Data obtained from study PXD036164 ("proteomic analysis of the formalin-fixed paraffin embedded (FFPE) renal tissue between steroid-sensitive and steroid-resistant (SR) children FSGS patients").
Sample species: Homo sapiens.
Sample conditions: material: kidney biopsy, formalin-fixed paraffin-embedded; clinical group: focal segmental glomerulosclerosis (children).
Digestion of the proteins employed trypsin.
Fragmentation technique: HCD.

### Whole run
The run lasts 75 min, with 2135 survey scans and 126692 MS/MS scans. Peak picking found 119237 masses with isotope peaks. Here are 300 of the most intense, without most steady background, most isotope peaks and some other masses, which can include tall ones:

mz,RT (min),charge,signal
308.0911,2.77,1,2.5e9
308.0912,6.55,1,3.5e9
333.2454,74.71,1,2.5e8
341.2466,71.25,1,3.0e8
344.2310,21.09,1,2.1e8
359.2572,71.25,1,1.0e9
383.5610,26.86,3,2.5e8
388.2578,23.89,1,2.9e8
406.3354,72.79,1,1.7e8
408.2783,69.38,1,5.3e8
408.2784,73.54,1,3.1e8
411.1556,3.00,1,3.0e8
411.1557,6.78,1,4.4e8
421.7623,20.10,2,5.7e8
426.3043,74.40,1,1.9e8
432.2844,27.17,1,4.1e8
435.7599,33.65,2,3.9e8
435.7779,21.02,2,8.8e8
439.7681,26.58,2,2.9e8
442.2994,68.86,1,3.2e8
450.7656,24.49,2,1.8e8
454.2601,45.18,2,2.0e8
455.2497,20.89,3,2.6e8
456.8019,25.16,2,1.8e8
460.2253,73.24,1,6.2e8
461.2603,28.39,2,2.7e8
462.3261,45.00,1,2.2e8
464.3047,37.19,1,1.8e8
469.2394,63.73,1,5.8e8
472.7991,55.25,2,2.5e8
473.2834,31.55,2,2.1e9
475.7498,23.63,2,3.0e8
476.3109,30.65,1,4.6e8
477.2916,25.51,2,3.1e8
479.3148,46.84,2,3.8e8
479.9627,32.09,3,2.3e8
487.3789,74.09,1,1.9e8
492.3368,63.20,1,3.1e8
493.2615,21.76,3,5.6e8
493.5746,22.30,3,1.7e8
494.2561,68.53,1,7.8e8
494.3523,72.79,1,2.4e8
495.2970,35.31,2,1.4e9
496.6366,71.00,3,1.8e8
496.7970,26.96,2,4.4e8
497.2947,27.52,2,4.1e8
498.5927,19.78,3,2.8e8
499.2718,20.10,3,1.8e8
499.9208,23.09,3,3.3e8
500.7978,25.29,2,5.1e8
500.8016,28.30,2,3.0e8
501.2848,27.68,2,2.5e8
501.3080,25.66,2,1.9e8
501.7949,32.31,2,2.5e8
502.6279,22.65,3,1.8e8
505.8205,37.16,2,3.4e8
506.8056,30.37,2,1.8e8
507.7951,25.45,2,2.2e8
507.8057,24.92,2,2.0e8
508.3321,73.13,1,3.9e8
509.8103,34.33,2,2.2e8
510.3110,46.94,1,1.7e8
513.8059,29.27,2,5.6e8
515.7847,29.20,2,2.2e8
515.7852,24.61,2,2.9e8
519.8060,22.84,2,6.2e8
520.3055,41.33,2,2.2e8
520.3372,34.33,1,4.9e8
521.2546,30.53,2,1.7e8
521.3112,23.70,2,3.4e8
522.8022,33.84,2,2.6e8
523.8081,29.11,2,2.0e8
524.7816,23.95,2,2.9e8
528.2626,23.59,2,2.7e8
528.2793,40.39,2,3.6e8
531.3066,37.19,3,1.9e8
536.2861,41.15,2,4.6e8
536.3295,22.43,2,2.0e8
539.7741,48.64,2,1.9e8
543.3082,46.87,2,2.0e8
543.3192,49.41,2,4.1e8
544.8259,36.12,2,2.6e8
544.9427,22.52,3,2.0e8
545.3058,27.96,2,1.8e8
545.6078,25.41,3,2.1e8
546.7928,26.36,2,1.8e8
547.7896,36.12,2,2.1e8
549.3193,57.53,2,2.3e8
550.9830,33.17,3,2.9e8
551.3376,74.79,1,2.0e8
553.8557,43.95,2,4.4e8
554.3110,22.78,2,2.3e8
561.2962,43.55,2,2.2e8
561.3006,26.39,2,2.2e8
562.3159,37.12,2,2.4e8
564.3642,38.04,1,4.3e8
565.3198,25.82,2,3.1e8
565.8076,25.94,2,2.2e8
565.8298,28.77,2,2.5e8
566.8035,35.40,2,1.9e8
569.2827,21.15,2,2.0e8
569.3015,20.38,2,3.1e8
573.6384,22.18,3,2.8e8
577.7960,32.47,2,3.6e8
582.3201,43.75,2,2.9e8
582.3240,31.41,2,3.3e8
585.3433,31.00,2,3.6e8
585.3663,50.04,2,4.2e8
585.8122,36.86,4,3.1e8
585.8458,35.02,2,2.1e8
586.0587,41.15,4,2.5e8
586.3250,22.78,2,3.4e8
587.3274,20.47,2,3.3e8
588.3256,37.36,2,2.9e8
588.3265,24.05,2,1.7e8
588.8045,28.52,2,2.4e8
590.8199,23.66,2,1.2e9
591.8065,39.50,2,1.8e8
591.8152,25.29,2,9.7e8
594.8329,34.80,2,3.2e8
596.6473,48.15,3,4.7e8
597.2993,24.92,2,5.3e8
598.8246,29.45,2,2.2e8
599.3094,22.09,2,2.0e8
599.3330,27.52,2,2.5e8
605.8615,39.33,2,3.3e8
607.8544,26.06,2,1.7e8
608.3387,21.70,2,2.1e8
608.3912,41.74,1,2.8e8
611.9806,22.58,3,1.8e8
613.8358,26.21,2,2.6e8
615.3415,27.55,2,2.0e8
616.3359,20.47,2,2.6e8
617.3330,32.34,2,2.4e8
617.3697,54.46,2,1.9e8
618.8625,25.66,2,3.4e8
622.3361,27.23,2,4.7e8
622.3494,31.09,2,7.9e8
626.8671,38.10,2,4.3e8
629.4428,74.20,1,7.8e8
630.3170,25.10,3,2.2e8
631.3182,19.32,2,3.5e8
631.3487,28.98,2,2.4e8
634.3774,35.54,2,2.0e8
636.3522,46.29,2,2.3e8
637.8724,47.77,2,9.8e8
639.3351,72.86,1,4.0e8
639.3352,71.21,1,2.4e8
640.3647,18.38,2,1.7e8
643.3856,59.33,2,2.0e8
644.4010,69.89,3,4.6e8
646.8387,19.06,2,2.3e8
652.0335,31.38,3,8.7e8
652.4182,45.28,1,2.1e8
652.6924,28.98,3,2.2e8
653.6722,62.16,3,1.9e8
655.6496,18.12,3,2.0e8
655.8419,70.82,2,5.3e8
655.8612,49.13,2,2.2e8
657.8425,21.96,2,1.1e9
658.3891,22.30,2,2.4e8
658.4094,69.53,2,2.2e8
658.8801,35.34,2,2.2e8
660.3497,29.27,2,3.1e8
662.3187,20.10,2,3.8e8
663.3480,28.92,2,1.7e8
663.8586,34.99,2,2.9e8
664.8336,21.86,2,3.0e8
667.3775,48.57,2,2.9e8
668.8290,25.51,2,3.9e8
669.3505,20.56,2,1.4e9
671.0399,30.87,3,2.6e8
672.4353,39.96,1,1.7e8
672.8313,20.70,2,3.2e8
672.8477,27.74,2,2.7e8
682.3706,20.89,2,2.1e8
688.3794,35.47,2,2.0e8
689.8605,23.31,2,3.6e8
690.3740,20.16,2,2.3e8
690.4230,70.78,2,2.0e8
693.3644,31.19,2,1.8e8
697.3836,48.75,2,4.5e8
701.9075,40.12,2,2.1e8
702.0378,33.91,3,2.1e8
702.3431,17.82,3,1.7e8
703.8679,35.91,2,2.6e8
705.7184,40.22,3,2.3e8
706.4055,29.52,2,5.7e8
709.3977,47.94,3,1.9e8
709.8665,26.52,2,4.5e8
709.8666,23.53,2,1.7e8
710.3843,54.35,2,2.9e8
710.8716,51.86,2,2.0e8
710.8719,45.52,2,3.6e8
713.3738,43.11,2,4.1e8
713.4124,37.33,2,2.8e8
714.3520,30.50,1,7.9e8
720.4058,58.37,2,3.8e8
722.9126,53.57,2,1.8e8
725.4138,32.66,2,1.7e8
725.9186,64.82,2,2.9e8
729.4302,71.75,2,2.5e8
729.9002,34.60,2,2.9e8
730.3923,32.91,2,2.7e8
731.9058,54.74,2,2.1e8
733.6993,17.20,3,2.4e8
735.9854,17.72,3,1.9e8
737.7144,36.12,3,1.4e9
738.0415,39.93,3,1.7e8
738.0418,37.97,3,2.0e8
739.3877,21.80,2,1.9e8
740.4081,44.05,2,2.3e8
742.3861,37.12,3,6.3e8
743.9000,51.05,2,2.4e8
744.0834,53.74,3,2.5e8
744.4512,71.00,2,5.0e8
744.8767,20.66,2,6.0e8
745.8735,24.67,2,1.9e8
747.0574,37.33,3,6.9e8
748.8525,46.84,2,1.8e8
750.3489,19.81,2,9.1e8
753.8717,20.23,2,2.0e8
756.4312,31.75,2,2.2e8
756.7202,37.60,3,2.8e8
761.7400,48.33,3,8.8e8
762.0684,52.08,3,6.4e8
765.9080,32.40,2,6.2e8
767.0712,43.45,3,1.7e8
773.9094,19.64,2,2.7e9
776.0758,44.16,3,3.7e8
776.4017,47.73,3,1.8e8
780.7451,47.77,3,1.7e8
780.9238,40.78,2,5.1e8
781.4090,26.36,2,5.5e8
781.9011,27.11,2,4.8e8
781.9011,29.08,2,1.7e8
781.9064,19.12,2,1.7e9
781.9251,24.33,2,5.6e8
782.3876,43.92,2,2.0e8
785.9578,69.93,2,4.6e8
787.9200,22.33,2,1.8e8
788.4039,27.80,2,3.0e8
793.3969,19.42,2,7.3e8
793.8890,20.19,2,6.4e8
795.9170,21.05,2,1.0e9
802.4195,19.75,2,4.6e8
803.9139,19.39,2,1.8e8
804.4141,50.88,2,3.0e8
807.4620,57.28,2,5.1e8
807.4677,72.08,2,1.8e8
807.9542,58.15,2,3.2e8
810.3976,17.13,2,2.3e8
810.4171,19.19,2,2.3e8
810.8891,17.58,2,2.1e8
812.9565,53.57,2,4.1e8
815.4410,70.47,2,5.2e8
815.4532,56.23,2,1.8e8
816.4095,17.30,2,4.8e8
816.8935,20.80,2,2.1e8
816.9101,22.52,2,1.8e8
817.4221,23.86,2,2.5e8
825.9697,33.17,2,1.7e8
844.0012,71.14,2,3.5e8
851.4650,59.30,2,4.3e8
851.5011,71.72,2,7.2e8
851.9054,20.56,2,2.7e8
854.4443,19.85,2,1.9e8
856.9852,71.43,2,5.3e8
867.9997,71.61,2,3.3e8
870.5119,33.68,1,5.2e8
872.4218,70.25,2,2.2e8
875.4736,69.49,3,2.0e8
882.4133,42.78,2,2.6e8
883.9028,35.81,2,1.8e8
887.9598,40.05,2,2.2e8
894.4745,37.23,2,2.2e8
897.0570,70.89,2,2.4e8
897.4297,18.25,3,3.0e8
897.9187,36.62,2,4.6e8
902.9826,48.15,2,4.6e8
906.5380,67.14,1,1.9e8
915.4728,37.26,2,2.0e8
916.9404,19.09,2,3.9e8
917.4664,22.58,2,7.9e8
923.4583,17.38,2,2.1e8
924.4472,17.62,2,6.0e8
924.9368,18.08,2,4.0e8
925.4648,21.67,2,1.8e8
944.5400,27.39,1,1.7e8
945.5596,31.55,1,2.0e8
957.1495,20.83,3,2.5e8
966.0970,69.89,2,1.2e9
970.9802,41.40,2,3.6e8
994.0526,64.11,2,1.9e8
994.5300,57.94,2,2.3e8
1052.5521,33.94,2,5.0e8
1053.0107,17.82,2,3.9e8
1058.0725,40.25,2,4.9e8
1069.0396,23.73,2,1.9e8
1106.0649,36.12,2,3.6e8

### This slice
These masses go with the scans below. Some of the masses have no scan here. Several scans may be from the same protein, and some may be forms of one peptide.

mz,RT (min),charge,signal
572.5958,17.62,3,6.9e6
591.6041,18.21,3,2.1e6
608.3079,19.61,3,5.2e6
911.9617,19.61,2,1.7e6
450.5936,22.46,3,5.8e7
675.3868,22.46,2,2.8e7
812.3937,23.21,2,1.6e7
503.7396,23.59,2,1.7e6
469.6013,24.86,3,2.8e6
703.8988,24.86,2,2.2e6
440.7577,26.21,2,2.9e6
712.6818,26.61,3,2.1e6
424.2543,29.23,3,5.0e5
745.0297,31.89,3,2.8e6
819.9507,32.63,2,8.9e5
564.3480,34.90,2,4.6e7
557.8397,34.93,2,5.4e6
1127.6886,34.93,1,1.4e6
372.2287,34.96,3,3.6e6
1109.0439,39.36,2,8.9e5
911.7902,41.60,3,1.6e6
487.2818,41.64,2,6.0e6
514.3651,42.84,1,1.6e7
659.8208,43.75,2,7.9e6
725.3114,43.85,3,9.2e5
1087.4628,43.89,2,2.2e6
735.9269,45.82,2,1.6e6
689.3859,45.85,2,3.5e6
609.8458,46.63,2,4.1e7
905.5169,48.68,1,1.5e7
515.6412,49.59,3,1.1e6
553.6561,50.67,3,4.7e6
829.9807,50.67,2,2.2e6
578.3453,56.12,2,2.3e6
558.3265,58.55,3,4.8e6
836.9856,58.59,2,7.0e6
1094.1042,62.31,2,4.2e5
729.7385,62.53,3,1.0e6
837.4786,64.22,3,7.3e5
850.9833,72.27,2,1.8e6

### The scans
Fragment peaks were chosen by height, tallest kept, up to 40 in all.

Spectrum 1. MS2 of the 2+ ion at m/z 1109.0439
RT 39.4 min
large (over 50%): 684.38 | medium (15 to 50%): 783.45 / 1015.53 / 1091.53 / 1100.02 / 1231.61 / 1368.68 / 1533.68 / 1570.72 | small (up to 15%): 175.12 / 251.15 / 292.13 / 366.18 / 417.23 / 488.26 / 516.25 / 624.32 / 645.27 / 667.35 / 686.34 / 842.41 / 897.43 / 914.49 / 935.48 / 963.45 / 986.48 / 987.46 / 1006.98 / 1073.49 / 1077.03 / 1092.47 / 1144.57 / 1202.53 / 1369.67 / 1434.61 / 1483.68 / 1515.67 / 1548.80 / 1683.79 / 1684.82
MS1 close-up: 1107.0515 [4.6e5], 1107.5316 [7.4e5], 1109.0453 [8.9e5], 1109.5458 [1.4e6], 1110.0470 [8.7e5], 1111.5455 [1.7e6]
Candidates, best first:
1. GFSLELSDHSETMVPVAGQGR, probability 99%
Marked peaks:
y7	684.38
b14	1533.68
y12	1231.61
y15	1570.72
y13	1368.68
p-H2O²⁺	1100.02
y10	1015.53
y8	783.45
y5	488.26
y11	1144.57
y14	1483.68
b9	986.48
b13	1434.61
y4	417.23
y16²⁺	842.41
y9	914.49
b10	1073.49
y1	175.12
y16	1683.79
b3	292.13
y19²⁺	1006.98
b14-H2O	1515.67
y7-NH3	667.35
b5-H2O	516.25
b11	1202.53

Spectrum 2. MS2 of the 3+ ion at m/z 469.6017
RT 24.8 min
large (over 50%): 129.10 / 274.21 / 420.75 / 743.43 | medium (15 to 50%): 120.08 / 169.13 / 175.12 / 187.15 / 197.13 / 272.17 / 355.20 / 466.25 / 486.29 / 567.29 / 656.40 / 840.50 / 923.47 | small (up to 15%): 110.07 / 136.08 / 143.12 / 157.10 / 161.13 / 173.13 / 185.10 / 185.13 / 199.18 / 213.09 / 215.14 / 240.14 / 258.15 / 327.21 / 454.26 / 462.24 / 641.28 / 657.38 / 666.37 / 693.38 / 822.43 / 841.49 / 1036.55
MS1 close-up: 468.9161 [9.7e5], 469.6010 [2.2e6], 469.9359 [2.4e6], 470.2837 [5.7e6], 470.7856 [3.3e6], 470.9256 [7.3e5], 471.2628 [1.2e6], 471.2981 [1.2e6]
Candidates, best first:
1. [Carbamidomethyl]-VTLITENLGHPR, probability 85%
Marked peaks:
a1	129.10
y8	923.47
y4	466.25
y2	272.17
y1	175.12
y6	693.38
imm H	110.07
y7	822.43
b2-H2O	240.14
y8²⁺	462.24
b1	157.10
b2	258.15
y9	1036.55

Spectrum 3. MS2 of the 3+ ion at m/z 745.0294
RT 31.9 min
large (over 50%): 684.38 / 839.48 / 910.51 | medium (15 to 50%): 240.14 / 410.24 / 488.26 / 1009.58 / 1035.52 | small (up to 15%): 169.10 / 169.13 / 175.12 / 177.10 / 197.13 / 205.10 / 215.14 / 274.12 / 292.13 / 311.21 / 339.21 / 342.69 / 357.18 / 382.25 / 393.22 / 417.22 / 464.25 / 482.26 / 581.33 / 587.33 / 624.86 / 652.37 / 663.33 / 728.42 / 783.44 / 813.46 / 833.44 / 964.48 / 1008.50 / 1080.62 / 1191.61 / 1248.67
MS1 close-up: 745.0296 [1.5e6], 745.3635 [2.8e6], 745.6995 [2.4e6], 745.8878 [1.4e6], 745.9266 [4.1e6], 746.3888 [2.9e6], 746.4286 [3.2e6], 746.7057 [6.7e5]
Against scan 1, this peptide measures about 15.99 Da heavier. Shared peaks include scan 1's b3, y1, y4, y5 and y7.
Candidates, best first:
1. GFSLELSDHSETM[Oxidation]VPVAGQGR, probability 90%
Marked peaks:
y7	684.38
y5	488.26
y7²⁺	342.69
a2	177.10
y6	587.33
y1	175.12
y4	417.22
b3	292.13
b3-H2O	274.12
b2	205.10
Apparently also in the isolation window: ELPAAVAPAGPASLAR [z=2] - b5 482.26, b6 581.33, b7 652.37, y9 839.48, y10 910.51, y11 1009.58, y12 1080.62

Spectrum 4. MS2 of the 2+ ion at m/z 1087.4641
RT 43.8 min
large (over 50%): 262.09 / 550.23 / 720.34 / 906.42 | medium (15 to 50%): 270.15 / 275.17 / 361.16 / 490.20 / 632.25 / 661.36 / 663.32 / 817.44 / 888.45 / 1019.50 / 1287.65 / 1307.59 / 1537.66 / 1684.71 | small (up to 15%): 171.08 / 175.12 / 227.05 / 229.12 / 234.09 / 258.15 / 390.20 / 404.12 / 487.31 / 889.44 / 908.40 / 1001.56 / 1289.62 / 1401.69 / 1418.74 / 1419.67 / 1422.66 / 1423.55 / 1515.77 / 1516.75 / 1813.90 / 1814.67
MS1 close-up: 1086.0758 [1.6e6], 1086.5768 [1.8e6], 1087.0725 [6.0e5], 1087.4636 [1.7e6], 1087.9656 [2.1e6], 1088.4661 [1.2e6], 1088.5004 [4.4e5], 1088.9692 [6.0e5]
Candidates, best first:
1. TC[Carbamidomethyl]VEFDDC[Carbamidomethyl]QIWGIC[Carbamidomethyl]DQK, probability 99%
Marked peaks:
y7	906.42
y6	720.34
y4	550.23
b2	262.09
b3	361.16
y8	1019.50
y12	1537.66
y13	1684.71
b4	490.20
y2	275.17
y5	663.32
y10	1307.59
y2-NH3	258.15
y3	390.20
internal DC[Carbamidomethyl]Q	404.12
a2	234.09
internal VE	229.12

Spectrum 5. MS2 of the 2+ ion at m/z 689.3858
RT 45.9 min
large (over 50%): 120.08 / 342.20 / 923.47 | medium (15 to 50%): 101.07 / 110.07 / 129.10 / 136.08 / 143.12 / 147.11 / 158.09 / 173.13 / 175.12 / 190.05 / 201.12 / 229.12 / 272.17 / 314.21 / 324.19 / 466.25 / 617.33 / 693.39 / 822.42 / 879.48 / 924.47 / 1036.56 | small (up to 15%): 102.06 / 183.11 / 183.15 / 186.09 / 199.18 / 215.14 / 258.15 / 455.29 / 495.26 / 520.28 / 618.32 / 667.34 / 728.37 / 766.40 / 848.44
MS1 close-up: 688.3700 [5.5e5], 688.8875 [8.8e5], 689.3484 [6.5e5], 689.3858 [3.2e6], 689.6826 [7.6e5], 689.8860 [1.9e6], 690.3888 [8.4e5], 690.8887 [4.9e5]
Relative to scan 2, this peptide measures about 29.03 Da lighter. Recurring here: that scan's y1, y2, y4, y6, y7, y8 and y9. Moved by the same mass: scan 2's b2 to 229.12.
Candidates, best first:
1. [Formyl]-VTLITENLGHPR, probability 70%
Marked peaks:
y8	923.47
b3	342.20
y9	1036.56
y2	272.17
b3-H2O	324.19
y11-NH3²⁺	617.33
b2	229.12
y1	175.12
y7	822.42
y6	693.39
imm H	110.07
a2	201.12
y4	466.25
y1-NH3	158.09
imm E	102.06
internal TL	215.14
b4	455.29

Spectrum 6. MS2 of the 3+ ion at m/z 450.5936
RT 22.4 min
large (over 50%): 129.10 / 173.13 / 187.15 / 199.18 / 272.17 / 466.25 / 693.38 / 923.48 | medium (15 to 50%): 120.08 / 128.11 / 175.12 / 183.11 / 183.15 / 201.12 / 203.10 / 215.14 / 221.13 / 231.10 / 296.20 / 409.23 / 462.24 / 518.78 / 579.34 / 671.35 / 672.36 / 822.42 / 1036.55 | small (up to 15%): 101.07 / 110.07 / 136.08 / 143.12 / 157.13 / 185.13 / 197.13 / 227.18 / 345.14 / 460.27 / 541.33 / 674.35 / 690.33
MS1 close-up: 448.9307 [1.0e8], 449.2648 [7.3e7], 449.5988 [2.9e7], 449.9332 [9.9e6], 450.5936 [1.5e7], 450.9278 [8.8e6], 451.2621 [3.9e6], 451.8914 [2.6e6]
Compared with scan 2, this peptide measures about 57.02 Da lighter. The peaks in common include that scan's y1, y2, y4, y6, y7, y8 and y8²⁺. Moved by the same mass: that scan's b2 to 201.12.
Candidates, best first:
1. VTLITENLGHPR, probability 99%
Marked peaks:
y8	923.48
y4	466.25
a2	173.13
internal TL-CO	187.15
y2	272.17
y6	693.38
internal TL	215.14
b2	201.12
y7	822.42
y8²⁺	462.24
b2-H2O	183.11
y5	579.34
b3-H2O	296.20
y1	175.12
internal TE	231.10
y9²⁺	518.78
internal TE-CO	203.10
y3	409.23
internal TL-H2O	197.13
imm H	110.07
internal TEN	345.14

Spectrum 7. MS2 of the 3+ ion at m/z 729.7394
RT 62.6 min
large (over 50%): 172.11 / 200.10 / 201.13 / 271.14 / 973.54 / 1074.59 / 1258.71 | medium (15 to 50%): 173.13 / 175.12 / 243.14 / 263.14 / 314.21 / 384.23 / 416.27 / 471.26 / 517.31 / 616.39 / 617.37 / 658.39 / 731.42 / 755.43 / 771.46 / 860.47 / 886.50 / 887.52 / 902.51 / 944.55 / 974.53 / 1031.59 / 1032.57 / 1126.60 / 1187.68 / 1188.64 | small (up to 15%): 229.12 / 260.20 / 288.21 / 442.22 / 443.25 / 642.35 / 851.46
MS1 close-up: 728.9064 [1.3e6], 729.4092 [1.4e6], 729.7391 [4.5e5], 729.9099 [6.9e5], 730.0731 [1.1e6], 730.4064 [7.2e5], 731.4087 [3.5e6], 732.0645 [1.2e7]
Candidates, best first:
1. SLLEAQLLC[Carbamidomethyl]QSGGTLVTQLR, probability 99%
Marked peaks:
b2	201.13
a2	173.13
y10	1031.59
y5	616.39
y4	517.31
y9	944.55
y8	887.52
y1	175.12
y3	416.27
b7	755.43
b3	314.21
b4	443.25
b6	642.35
y2	288.21

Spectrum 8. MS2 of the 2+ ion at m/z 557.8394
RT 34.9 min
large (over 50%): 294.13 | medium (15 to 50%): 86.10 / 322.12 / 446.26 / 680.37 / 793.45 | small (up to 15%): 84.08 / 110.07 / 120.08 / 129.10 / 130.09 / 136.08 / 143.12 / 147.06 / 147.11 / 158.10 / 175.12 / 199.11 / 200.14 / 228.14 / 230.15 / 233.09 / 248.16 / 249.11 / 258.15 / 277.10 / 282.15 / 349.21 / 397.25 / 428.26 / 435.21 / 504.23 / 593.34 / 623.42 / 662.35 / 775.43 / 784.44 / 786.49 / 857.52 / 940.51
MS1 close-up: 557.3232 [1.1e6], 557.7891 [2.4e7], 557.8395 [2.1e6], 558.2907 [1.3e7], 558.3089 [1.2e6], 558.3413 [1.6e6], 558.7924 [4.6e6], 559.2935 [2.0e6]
Candidates, best first:
1. SGIAYILHLK, probability 99%
Marked peaks:
imm L/I	86.10
y1	147.11
y7	857.52
y1-H2O	129.10
b3	258.15
a3	230.15
imm K-NH3	84.08
y3	397.25
y6	786.49
y1-NH3	130.09
imm Y	136.08
y5	623.42
imm H	110.07

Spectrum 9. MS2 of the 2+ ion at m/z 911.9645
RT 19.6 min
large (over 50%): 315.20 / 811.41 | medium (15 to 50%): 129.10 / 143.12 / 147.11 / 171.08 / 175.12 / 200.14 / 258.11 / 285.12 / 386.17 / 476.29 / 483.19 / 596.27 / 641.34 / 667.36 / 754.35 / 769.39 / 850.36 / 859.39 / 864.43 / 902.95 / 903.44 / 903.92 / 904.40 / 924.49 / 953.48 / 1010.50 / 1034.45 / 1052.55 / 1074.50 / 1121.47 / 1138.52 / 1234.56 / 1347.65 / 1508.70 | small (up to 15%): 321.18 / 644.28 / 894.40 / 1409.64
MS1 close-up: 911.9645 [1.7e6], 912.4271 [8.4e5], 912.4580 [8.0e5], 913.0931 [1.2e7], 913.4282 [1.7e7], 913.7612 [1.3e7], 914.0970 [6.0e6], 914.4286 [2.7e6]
Candidates, best first:
1. GK[Methyl]LYWSDQGTDSGVPAK, probability 40%
Marked peaks:
y3	315.20
b14	1508.70
p-NH3²⁺	903.44
p-H2O²⁺	902.95
y1-H2O	129.10
y1	147.11
b2	200.14
b7	864.43
y11	1074.50
b4	476.29
b13	1409.64

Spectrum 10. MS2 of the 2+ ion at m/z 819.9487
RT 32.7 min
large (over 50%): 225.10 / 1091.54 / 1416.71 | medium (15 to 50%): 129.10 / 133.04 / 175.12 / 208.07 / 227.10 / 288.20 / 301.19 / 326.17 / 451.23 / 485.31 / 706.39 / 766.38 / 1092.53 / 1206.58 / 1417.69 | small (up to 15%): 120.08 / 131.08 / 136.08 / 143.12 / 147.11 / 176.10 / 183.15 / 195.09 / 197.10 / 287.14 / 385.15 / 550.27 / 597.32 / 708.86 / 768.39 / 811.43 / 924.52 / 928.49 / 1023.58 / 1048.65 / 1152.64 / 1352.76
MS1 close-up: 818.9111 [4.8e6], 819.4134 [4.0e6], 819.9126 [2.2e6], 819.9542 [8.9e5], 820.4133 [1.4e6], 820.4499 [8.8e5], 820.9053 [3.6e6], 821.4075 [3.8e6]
Candidates, best first:
1. [Carbamidomethyl]-TQSIEVLTLHGDIR, probability 30%
Marked peaks:
y2	288.20
y1	175.12
y7	811.43
b2	287.14
y12	1352.76
y10	1152.64
y8	924.52
y9	1023.58
a1	131.08

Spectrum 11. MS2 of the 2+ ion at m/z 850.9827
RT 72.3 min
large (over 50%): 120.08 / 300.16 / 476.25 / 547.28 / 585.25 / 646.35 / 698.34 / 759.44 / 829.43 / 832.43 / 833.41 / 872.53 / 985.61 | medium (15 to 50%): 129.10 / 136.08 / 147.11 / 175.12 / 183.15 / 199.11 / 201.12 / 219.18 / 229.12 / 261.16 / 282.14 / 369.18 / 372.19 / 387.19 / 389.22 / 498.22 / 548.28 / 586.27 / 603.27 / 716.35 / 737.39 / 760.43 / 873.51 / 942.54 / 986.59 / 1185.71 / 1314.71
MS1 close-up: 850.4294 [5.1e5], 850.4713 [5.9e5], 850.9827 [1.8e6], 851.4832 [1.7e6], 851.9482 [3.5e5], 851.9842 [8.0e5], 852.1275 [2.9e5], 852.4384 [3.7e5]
Candidates, best first:
1. [Formyl]-VTASESLLLLVASQNK, probability 90%
Marked peaks:
y4	476.25
b7-H2O	698.34
b6-H2O	585.25
y5	547.28
y6	646.35
b8	829.43
y8	872.53
b3	300.16
y7	759.44
y9	985.61
b7	716.35
b5-H2O	498.22
b2	229.12
b4-H2O	369.18
b3-H2O	282.14
b4	387.19
y1-H2O	129.10
y1	147.11
b6	603.27
a2	201.12
y2	261.16
y3-NH3	372.19
y11	1185.71
y3	389.22

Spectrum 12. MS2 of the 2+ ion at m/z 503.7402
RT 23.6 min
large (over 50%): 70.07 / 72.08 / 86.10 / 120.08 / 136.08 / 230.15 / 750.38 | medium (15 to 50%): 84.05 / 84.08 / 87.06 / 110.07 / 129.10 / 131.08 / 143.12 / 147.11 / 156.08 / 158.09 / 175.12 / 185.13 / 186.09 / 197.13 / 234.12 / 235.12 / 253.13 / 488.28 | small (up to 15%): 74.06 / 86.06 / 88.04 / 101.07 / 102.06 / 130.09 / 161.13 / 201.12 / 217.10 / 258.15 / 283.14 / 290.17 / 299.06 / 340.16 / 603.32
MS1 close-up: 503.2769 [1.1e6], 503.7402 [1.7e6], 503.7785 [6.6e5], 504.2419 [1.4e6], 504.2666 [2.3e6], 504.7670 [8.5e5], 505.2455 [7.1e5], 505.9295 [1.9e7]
Candidates, best first:
1. QQM[Oxidation]DAELR, probability 90%
Marked peaks:
imm L/I	86.10
y1-NH3	158.09
y1	175.12
y4	488.28
imm E-H2O	84.05
imm D	88.04
imm E	102.06
y5	603.32
a1	101.07
b3-CH4SO	340.16

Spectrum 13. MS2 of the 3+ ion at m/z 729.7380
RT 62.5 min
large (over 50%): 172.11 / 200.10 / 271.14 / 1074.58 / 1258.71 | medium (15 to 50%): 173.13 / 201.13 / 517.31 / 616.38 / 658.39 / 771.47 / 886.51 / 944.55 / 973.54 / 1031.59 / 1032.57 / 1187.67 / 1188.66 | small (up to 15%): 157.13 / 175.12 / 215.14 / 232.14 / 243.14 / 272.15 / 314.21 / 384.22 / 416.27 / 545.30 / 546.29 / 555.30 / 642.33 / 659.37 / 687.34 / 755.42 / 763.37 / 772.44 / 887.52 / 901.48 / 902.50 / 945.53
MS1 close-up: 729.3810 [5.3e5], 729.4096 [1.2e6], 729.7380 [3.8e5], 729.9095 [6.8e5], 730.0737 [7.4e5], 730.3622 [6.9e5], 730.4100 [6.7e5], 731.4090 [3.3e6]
The same precursor as scan 7 and at about the same time. The peaks in common include that scan's b3, b7, y1, y4, y5, y8, y9 and y10.
Candidates, best first:
1. SLLEAQLLC[Carbamidomethyl]QSGGTLVTQLR, probability 99%
Marked peaks:
b2	201.13
y5	616.38
a2	173.13
y4	517.31
y9	944.55
y10	1031.59
y8	887.52
y1	175.12
b3	314.21
b6	642.33
b7	755.42

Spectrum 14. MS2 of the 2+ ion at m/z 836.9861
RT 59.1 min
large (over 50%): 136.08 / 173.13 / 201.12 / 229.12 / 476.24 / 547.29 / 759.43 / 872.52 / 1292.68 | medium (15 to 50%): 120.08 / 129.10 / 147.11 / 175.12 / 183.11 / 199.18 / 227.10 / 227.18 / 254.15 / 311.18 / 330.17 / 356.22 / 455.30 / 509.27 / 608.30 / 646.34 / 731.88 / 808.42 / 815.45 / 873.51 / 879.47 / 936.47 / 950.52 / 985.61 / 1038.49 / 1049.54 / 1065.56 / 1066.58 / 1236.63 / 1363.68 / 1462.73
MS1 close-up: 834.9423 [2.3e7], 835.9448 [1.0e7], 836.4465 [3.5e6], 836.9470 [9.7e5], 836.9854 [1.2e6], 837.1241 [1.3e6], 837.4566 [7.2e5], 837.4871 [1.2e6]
Relative to scan 11, the neutral mass is about 27.99 Da lighter. Recurring here: scan 11's y1, y4, y5, y6, y7, y8 and y9. Moved by the same mass: scan 11's b2 to 201.12.
Candidates, best first:
1. VTASESLLLLVASQNK, probability 99%
Marked peaks:
b2	201.12
a2	173.13
y4	476.24
y8	872.52
y5	547.29
y7	759.43
y6	646.34
b2-H2O	183.11
y9	985.61
y1-H2O	129.10
internal ESL	330.17
b3-H2O	254.15
y1	147.11

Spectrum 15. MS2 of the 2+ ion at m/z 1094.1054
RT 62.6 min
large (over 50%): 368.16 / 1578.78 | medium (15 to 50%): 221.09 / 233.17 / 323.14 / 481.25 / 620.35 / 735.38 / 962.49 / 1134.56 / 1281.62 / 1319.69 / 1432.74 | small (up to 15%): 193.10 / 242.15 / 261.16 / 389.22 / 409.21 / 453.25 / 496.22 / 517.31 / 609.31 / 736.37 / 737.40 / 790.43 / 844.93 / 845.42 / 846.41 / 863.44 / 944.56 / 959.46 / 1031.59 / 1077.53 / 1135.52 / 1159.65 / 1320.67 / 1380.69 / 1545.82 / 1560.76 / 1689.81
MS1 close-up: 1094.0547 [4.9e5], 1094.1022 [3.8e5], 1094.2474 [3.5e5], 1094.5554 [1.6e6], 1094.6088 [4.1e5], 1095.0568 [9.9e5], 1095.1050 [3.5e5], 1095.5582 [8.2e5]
The same neutral mass as scan 7, in a different charge state and at about the same time. Recurring here: scan 7's y4, y9 and y10.
Candidates, best first:
1. SLLEAQLLC[Carbamidomethyl]QSGGTLVTQLR, probability 90%
Marked peaks:
y12	1319.69
y13	1432.74
y4	517.31
y10	1031.59
y11	1159.65
y14	1545.82
y9	944.56
Apparently also in the isolation window: GYFIQPTVFGDVQDGMTIAK [z=2] - b2 221.09, b3 368.16, b4 481.25, b5 609.31, y6 620.35, y7 735.38, y8 863.44, y9 962.49, y12 1281.62, y13 1380.69

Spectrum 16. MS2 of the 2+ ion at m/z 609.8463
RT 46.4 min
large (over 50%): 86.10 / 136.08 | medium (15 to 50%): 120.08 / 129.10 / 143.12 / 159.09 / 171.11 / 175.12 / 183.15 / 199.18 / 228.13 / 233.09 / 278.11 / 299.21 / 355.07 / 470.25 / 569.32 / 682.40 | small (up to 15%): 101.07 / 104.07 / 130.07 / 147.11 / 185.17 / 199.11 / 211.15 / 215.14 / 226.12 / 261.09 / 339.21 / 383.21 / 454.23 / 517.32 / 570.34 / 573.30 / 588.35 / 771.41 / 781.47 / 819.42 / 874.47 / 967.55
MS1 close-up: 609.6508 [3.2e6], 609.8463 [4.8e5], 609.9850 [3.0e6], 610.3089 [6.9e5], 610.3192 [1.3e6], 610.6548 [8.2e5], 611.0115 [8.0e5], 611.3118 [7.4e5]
Candidates, best first: unidentified

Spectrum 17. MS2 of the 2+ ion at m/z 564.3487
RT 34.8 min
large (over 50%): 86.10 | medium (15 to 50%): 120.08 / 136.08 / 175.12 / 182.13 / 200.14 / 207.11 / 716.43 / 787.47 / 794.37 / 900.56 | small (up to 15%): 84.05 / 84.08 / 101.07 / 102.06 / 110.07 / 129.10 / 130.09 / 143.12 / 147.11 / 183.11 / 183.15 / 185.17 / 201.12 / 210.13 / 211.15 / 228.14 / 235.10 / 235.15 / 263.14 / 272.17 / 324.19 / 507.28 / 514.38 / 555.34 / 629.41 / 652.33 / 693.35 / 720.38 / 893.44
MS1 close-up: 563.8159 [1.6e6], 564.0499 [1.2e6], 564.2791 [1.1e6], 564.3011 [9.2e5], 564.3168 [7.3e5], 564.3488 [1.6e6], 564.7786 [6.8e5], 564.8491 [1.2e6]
Candidates, best first:
1. QVIASDLIIR, probability 99%
Marked peaks:
imm L/I	86.10
y8	900.56
a2	200.14
y7	787.47
y1	175.12
y6	716.43
b2-H2O	210.13
p-H2O²⁺	555.34
b2	228.14
y4	514.38
b3-NH3	324.19
imm Q-NH3	84.05
a1	101.07

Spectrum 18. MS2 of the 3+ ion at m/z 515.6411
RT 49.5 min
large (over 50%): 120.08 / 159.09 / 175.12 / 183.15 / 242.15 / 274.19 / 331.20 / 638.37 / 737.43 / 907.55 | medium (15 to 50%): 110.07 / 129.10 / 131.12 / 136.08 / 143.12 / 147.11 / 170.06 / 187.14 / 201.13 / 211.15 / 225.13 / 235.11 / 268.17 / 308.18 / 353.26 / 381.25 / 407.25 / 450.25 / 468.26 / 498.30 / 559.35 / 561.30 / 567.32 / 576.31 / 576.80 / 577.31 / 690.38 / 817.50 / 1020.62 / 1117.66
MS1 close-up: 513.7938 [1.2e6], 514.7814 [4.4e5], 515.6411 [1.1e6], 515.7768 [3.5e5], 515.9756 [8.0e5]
Candidates, best first:
1. IQWPLGIVAVHPSK, probability 99%
Marked peaks:
b2	242.15
y3	331.20
y7	737.43
b8	907.55
internal PL-CO	183.15
imm W	159.09
b5	638.37
imm H	110.07
y1-H2O	129.10
y11²⁺	559.35
y1	147.11
b2-NH3	225.13
internal PLG	268.17
internal PLGI	381.25
y5	567.32
y4	468.26
y4-H2O	450.25
y11	1117.66
y10	1020.62
internal PL	211.15

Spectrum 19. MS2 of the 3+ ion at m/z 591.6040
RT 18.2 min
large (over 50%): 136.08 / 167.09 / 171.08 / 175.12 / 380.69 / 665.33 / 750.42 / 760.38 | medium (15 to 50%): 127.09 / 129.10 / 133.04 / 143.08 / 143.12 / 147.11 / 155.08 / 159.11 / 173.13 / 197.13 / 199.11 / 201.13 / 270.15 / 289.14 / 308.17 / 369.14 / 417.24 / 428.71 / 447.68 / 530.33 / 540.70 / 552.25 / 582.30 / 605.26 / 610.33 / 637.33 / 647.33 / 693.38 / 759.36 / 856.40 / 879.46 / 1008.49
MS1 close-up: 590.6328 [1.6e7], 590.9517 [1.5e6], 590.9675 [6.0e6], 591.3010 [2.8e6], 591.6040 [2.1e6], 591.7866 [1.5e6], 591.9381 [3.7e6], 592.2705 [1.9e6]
Candidates, best first:
1. H[Carbamidomethyl]LC[Carbamidomethyl]HC[Carbamidomethyl]EEGYILER, probability 55%
2. [Carbamidomethyl]-HLC[Carbamidomethyl]HC[Carbamidomethyl]EEGYILER, probability 10%
Marked peaks for the first candidate:
y1	175.12
a1	167.09
y6	750.42
imm Y	136.08
y7	879.46
b4	605.26
y8	1008.49
imm C(cam)	133.04
b8²⁺	540.70
y4	530.33
b2	308.17
b6²⁺	447.68
y3	417.24

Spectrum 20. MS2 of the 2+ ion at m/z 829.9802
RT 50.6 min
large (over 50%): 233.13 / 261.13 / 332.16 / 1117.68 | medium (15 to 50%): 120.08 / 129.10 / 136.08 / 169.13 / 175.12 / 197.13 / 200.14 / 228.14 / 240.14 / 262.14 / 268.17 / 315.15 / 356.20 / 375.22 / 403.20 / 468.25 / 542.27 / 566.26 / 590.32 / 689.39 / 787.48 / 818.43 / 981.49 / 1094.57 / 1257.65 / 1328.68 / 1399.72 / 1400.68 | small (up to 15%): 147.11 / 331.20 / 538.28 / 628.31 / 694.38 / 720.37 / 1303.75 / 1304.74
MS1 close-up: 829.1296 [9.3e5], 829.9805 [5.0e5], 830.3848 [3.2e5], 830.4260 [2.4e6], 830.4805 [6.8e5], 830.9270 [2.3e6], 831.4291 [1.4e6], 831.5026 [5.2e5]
Compared with scan 18, the neutral mass is about 114.04 Da heavier. Recurring here: scan 18's y1, y3, y4 and y11. Moved by the same mass: that scan's b2 to 356.20 (b3 here).
Candidates, best first:
1. NIQWPLGIVAVHPSK, probability 85%
Marked peaks:
y11	1117.68
a2	200.14
b3	356.20
y1-H2O	129.10
b2	228.14
y4	468.25
b4	542.27
y1	147.11
y12	1303.75
y3	331.20

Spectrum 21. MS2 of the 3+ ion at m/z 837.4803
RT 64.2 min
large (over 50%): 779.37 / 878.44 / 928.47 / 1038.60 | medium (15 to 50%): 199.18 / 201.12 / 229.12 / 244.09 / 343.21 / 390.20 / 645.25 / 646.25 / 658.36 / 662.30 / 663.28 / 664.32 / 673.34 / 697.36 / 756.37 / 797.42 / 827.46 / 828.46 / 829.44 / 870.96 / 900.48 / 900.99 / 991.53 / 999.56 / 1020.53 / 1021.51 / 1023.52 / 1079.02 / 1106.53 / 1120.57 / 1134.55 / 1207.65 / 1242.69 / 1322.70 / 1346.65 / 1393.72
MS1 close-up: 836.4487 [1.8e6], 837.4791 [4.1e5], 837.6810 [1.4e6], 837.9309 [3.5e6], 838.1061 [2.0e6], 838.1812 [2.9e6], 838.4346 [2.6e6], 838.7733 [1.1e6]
Candidates, best first:
1. K[Methyl]TLIANDGTALGVGFPIGITVDPAR, probability 25%
2. KTLIAND[Methyl]GTALGVGFPIGITVDPAR, probability 10%
Marked peaks for the first candidate:
y10	1038.60
y3	343.21
y8	828.46
y12	1242.69
y6	658.36
b8	827.46
b10	999.56

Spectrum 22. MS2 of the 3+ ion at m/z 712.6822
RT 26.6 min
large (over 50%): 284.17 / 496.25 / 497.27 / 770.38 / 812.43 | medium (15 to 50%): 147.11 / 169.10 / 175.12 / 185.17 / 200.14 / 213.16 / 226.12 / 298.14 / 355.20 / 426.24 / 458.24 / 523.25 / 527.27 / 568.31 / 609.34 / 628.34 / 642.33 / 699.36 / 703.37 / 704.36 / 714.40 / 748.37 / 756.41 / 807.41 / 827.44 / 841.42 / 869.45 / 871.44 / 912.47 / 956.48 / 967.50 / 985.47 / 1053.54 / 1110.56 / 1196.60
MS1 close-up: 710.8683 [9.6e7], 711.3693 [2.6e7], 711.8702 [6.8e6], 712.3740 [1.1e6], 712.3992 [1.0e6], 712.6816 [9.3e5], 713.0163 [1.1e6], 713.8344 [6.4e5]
Candidates, best first:
1. APEPQPQGFDNQAFLPDHK, probability 99%
Marked peaks:
y4	496.25
y2	284.17
b5	523.25
y6	756.41
y7	827.44
y5	609.34
y1	147.11
b7	748.37
b2	169.10
b3	298.14

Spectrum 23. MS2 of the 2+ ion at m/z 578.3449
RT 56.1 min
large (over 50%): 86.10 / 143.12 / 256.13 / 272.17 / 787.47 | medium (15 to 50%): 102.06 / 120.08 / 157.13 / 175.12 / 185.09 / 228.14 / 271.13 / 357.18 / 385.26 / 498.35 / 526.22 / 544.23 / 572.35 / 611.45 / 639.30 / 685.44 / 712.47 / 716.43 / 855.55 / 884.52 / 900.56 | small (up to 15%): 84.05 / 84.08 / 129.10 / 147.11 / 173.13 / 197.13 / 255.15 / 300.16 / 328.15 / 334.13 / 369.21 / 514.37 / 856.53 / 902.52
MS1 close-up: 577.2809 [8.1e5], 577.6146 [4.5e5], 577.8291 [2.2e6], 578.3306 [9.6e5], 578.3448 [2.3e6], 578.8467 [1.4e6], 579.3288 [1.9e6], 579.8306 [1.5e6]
Against scan 17, this peptide measures about 27.99 Da heavier. Recurring here: scan 17's y1, y4, y6, y7 and y8. Moved by the same mass: scan 17's b2 to 256.13.
Candidates, best first:
1. [Formyl]-QVIASDLIIR, probability 85%
Marked peaks:
imm L/I	86.10
b2	256.13
y7	787.47
y8	900.56
y1	175.12
y6	716.43
a2	228.14
imm Q-NH3	84.05
y4	514.37
b3	369.21

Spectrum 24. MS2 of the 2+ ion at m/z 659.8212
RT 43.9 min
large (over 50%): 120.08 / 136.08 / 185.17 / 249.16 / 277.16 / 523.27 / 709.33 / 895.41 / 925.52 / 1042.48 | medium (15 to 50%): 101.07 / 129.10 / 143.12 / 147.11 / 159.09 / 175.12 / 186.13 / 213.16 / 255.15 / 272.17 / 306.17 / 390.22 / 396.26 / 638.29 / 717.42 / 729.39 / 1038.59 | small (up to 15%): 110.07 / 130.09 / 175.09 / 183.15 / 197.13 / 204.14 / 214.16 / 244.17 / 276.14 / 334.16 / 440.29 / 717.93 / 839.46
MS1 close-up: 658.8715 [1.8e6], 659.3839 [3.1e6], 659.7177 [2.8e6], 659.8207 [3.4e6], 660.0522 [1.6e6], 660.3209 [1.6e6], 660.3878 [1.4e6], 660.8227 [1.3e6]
Candidates, best first:
1. YLFWADYGQR, probability 99%
Marked peaks:
a2	249.16
imm Y	136.08
y6	709.33
b2	277.16
y8	1042.48
y7	895.41
imm F	120.08
y4	523.27
y1	175.12
y5	638.29
imm W	159.09
imm Q	101.07

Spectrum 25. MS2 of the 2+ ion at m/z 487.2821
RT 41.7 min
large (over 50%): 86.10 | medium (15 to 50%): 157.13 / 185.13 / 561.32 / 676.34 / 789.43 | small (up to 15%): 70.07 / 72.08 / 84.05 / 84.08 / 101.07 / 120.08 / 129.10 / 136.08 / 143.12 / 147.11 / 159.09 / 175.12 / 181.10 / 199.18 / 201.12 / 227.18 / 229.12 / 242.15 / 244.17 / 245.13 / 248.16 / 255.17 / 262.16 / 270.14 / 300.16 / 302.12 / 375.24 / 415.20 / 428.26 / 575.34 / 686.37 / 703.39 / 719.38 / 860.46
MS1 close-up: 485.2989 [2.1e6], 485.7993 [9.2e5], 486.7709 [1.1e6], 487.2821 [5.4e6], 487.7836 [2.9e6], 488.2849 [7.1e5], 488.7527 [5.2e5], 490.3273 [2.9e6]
Candidates, best first:
1. LALDWISR, probability 99%
Marked peaks:
imm L/I	86.10
a2	157.13
b2	185.13
y6	789.43
y4	561.32
y5	676.34
y7	860.46
y3	375.24
y1	175.12
imm W	159.09
y2	262.16
internal LD	229.12
internal IS	201.12
internal LDW	415.20
internal DW	302.12
y2-NH3	245.13

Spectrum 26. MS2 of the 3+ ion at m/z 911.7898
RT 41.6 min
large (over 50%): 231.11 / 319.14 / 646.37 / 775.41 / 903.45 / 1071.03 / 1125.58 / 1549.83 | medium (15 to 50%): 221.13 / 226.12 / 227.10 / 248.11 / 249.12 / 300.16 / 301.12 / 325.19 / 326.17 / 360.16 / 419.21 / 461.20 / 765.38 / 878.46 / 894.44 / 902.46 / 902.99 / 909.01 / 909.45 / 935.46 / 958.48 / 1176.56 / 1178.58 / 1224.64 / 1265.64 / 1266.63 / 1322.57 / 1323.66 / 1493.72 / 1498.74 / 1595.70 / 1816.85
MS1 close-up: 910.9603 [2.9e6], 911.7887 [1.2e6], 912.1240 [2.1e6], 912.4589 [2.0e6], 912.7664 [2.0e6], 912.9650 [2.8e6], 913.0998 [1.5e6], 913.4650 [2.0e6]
Candidates, best first:
1. FTETNPQVYYQASLRPYGVTVYH, probability 90%
Marked peaks:
y18²⁺	1071.03
y2	319.14
b2-H2O	231.11
internal PQV	325.19
y16²⁺	958.48
b2	249.12
a2	221.13
b3-H2O	360.16
y8	935.46
y20²⁺	1178.58
b4-H2O	461.20

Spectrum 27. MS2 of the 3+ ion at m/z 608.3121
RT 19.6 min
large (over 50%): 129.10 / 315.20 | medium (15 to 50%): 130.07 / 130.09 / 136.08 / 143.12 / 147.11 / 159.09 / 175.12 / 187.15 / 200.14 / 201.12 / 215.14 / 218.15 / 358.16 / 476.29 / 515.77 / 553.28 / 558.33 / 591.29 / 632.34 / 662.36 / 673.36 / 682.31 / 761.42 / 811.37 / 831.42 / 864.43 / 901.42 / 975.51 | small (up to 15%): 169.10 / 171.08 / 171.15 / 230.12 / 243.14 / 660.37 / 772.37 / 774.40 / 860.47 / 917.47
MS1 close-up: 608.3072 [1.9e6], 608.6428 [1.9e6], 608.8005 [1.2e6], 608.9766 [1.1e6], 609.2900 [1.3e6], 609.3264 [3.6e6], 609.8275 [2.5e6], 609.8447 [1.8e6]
Candidates, best first:
1. GK[Methyl]LYWSDQGTDSGVPAK, probability 85%
Marked peaks:
y3	315.20
y1-H2O	129.10
y1	147.11
imm Y	136.08
b4	476.29
y7	673.36
b7	864.43
y9	831.42
y6	558.33
b2	200.14
y1-NH3	130.09
imm W	159.09
b5	662.36
y2-NH3	201.12
y2	218.15
y8	774.40
internal PA	169.10

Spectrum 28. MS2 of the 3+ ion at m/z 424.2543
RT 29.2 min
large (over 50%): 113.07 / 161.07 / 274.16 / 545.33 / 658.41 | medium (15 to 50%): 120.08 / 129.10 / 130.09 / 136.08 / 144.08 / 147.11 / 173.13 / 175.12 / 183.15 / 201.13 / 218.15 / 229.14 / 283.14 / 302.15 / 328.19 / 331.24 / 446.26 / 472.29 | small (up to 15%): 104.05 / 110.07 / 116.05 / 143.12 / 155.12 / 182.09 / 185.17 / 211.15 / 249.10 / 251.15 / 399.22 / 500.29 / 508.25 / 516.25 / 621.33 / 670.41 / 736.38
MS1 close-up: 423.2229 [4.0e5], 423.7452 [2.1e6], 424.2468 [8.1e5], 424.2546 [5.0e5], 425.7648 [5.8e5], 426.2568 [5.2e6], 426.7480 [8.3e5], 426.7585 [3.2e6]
Candidates, best first:
1. TVLVSEGIVTPR, probability 90%
Marked peaks:
a2	173.13
b2	201.13
y1	175.12
y4	472.29

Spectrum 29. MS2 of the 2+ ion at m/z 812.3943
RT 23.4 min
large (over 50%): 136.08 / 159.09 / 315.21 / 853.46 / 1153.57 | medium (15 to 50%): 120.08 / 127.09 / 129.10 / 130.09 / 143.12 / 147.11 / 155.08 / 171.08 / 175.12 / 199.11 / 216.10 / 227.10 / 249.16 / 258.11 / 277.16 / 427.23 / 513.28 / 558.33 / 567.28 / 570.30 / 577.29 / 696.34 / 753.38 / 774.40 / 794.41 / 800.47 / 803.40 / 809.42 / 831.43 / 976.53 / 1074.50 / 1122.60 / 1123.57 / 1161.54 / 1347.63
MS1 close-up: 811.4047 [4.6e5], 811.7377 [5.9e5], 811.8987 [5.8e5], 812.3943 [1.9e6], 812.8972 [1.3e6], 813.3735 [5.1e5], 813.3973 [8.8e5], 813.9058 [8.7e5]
Against scan 27, the neutral mass is about 199.14 Da lighter. Shared peaks include that scan's y1, y3, y6, y8 and y9. Moved by the same mass: that scan's b4 to 277.16 (b2 here).
Candidates, best first:
1. LYWSDQGTDSGVPAK, probability 99%
Marked peaks:
y3	315.21
imm W	159.09
imm Y	136.08
a2	249.16
y1-H2O	129.10
y1	147.11
y12	1161.54
y9	831.43
b2	277.16
y6	558.33
y1-NH3	130.09
y13	1347.63
y8	774.40

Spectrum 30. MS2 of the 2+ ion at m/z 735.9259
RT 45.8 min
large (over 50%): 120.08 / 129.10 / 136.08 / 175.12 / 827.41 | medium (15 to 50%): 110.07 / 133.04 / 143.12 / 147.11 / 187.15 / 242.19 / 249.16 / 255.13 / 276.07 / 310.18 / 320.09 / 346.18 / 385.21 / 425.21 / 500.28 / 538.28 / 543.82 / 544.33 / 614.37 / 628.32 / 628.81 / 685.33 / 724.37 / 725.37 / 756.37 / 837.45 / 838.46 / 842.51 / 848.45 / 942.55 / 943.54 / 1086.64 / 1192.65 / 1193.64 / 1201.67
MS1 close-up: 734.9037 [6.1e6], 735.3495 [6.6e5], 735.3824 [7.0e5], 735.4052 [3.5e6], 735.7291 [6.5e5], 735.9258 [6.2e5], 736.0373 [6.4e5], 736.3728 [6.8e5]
Candidates, best first:
1. LRELQLRNC[Carbamidomethyl]LR, probability 50%
Marked peaks:
y1	175.12
y9	1201.67
imm C(cam)	133.04

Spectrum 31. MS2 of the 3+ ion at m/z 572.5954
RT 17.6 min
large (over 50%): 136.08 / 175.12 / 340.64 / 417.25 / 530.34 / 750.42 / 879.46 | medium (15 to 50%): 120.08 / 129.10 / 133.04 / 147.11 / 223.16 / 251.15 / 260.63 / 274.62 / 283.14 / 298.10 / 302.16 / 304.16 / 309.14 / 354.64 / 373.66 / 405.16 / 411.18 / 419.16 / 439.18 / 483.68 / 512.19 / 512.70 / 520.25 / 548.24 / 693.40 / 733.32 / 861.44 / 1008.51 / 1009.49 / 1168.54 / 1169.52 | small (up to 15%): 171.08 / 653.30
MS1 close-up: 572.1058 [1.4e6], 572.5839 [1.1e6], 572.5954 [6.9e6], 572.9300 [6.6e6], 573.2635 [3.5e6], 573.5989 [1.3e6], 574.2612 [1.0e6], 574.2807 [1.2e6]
Candidates, best first:
1. HLC[Carbamidomethyl]HC[Carbamidomethyl]EEGYILER, probability 99%
Marked peaks:
y6	750.42
y1	175.12
y7	879.46
imm Y	136.08
y4	530.34
y3	417.25
y8	1008.51
imm C(cam)	133.04
b4	548.24
b5²⁺	354.64
y9	1168.54
b6²⁺	419.16
a2	223.16
b2	251.15
b8²⁺	512.19
y5	693.40
internal C[Carbamidomethyl]H	298.10
a4	520.25
y11²⁺	733.32
b7²⁺	483.68
y2	304.16
b4²⁺	274.62
b3	411.18
y7-H2O	861.44
y10²⁺	653.30

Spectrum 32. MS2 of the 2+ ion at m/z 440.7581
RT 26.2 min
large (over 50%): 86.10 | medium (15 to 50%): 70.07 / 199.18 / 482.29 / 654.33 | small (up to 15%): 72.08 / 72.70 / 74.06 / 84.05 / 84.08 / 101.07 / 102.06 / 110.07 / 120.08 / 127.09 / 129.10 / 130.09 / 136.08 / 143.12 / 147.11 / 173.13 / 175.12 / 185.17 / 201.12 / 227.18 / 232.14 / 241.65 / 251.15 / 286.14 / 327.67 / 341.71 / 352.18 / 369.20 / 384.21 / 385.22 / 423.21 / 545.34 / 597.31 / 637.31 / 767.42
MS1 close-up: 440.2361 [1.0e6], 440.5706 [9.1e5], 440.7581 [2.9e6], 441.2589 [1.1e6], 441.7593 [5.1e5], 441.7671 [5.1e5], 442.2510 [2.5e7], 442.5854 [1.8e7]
Candidates, best first:
1. LIGDIHGR, probability 99%
Marked peaks:
imm L/I	86.10
y6	654.33
a2	199.18
y4	482.29
y6²⁺	327.67
y3	369.20
b2	227.18
y7²⁺	384.21
y1	175.12
y7	767.42
imm H	110.07
y2	232.14
y5	597.31
y6-NH3	637.31
y4²⁺	241.65
internal IH	251.15
internal IGD	286.14
y3-NH3	352.18

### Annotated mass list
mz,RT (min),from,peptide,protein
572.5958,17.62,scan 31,HLC[Carbamidomethyl]HC[Carbamidomethyl]EEGYILER,LRP2
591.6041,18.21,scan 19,H[Carbamidomethyl]LC[Carbamidomethyl]HC[Carbamidomethyl]EEGYILER (uncertain),"LRP2, if the peptide is right"
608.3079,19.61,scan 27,GK[Methyl]LYWSDQGTDSGVPAK,LRP2
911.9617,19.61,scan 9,GK[Methyl]LYWSDQGTDSGVPAK (only a guess),"LRP2, if the peptide is right"
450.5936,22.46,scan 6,VTLITENLGHPR,LRP2
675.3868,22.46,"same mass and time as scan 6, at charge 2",VTLITENLGHPR,LRP2
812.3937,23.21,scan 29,LYWSDQGTDSGVPAK,LRP2
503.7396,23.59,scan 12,QQM[Oxidation]DAELR,CACNA1A
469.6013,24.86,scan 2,[Carbamidomethyl]-VTLITENLGHPR,LRP2
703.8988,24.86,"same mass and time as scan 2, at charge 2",[Carbamidomethyl]-VTLITENLGHPR,LRP2
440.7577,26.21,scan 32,LIGDIHGR,LRP2
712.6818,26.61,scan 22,APEPQPQGFDNQAFLPDHK,CDHR5
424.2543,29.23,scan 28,TVLVSEGIVTPR,LRP2
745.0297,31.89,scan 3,GFSLELSDHSETM[Oxidation]VPVAGQGR,LRP2
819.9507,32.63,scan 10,[Carbamidomethyl]-TQSIEVLTLHGDIR (only a guess),"LRP2, if the peptide is right"
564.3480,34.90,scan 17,QVIASDLIIR,LRP2
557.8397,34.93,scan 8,SGIAYILHLK,LRP2
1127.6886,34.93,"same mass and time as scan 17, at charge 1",QVIASDLIIR,LRP2
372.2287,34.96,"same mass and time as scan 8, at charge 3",SGIAYILHLK,LRP2
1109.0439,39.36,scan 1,GFSLELSDHSETMVPVAGQGR,LRP2
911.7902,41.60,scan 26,FTETNPQVYYQASLRPYGVTVYH,LRP2
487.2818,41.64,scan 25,LALDWISR,LRP2
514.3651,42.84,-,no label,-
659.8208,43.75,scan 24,YLFWADYGQR,LRP2
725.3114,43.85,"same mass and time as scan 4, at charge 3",TC[Carbamidomethyl]VEFDDC[Carbamidomethyl]QIWGIC[Carbamidomethyl]DQK,LRP2
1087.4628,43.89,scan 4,TC[Carbamidomethyl]VEFDDC[Carbamidomethyl]QIWGIC[Carbamidomethyl]DQK,LRP2
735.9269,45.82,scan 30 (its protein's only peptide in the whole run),LRELQLRNC[Carbamidomethyl]LR (uncertain),"BEX3, if the peptide is right (rests on one peptide)"
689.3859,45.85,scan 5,[Formyl]-VTLITENLGHPR (uncertain),"LRP2, if the peptide is right"
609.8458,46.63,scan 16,no label,-
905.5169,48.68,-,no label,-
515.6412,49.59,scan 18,IQWPLGIVAVHPSK,LRP2
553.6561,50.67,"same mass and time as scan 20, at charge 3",NIQWPLGIVAVHPSK,LRP2
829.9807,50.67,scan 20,NIQWPLGIVAVHPSK,LRP2
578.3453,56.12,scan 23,[Formyl]-QVIASDLIIR,LRP2
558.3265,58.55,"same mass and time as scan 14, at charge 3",VTASESLLLLVASQNK,LRP2
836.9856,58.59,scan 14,VTASESLLLLVASQNK,LRP2
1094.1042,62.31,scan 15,SLLEAQLLC[Carbamidomethyl]QSGGTLVTQLR,CDHR5
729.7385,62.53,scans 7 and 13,SLLEAQLLC[Carbamidomethyl]QSGGTLVTQLR,CDHR5
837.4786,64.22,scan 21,K[Methyl]TLIANDGTALGVGFPIGITVDPAR (only a guess),"LRP2, if the peptide is right"
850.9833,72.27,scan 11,[Formyl]-VTASESLLLLVASQNK,LRP2

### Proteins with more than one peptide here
- Scans 1, 2, 3, 4, 6, 8, 11, 14, 17, 18, 20, 23, 24, 25, 26, 27, 28, 29, 31 and 32: 16 peptides of Low-density lipoprotein receptor-related protein 2 (LRP2, P98164). These scans cover residues 345-361, 369-381, 405-412, 502-513, 630-652, 952-961, 1430-1445, 1634-1643, 1682-1696, 1826-1833, 1883-1899, 2075-2095, 2203-2212 and 2226-2237 of its 4655 residues. Scans 5, 9, 10, 19 and 21 may belong here too.
- Scans 7, 13, 15 and 22: 2 peptides of Cadherin-related family member 5 (CDHR5, Q9HBB8). These scans cover residues 90-109 and 705-723 of its 845 residues.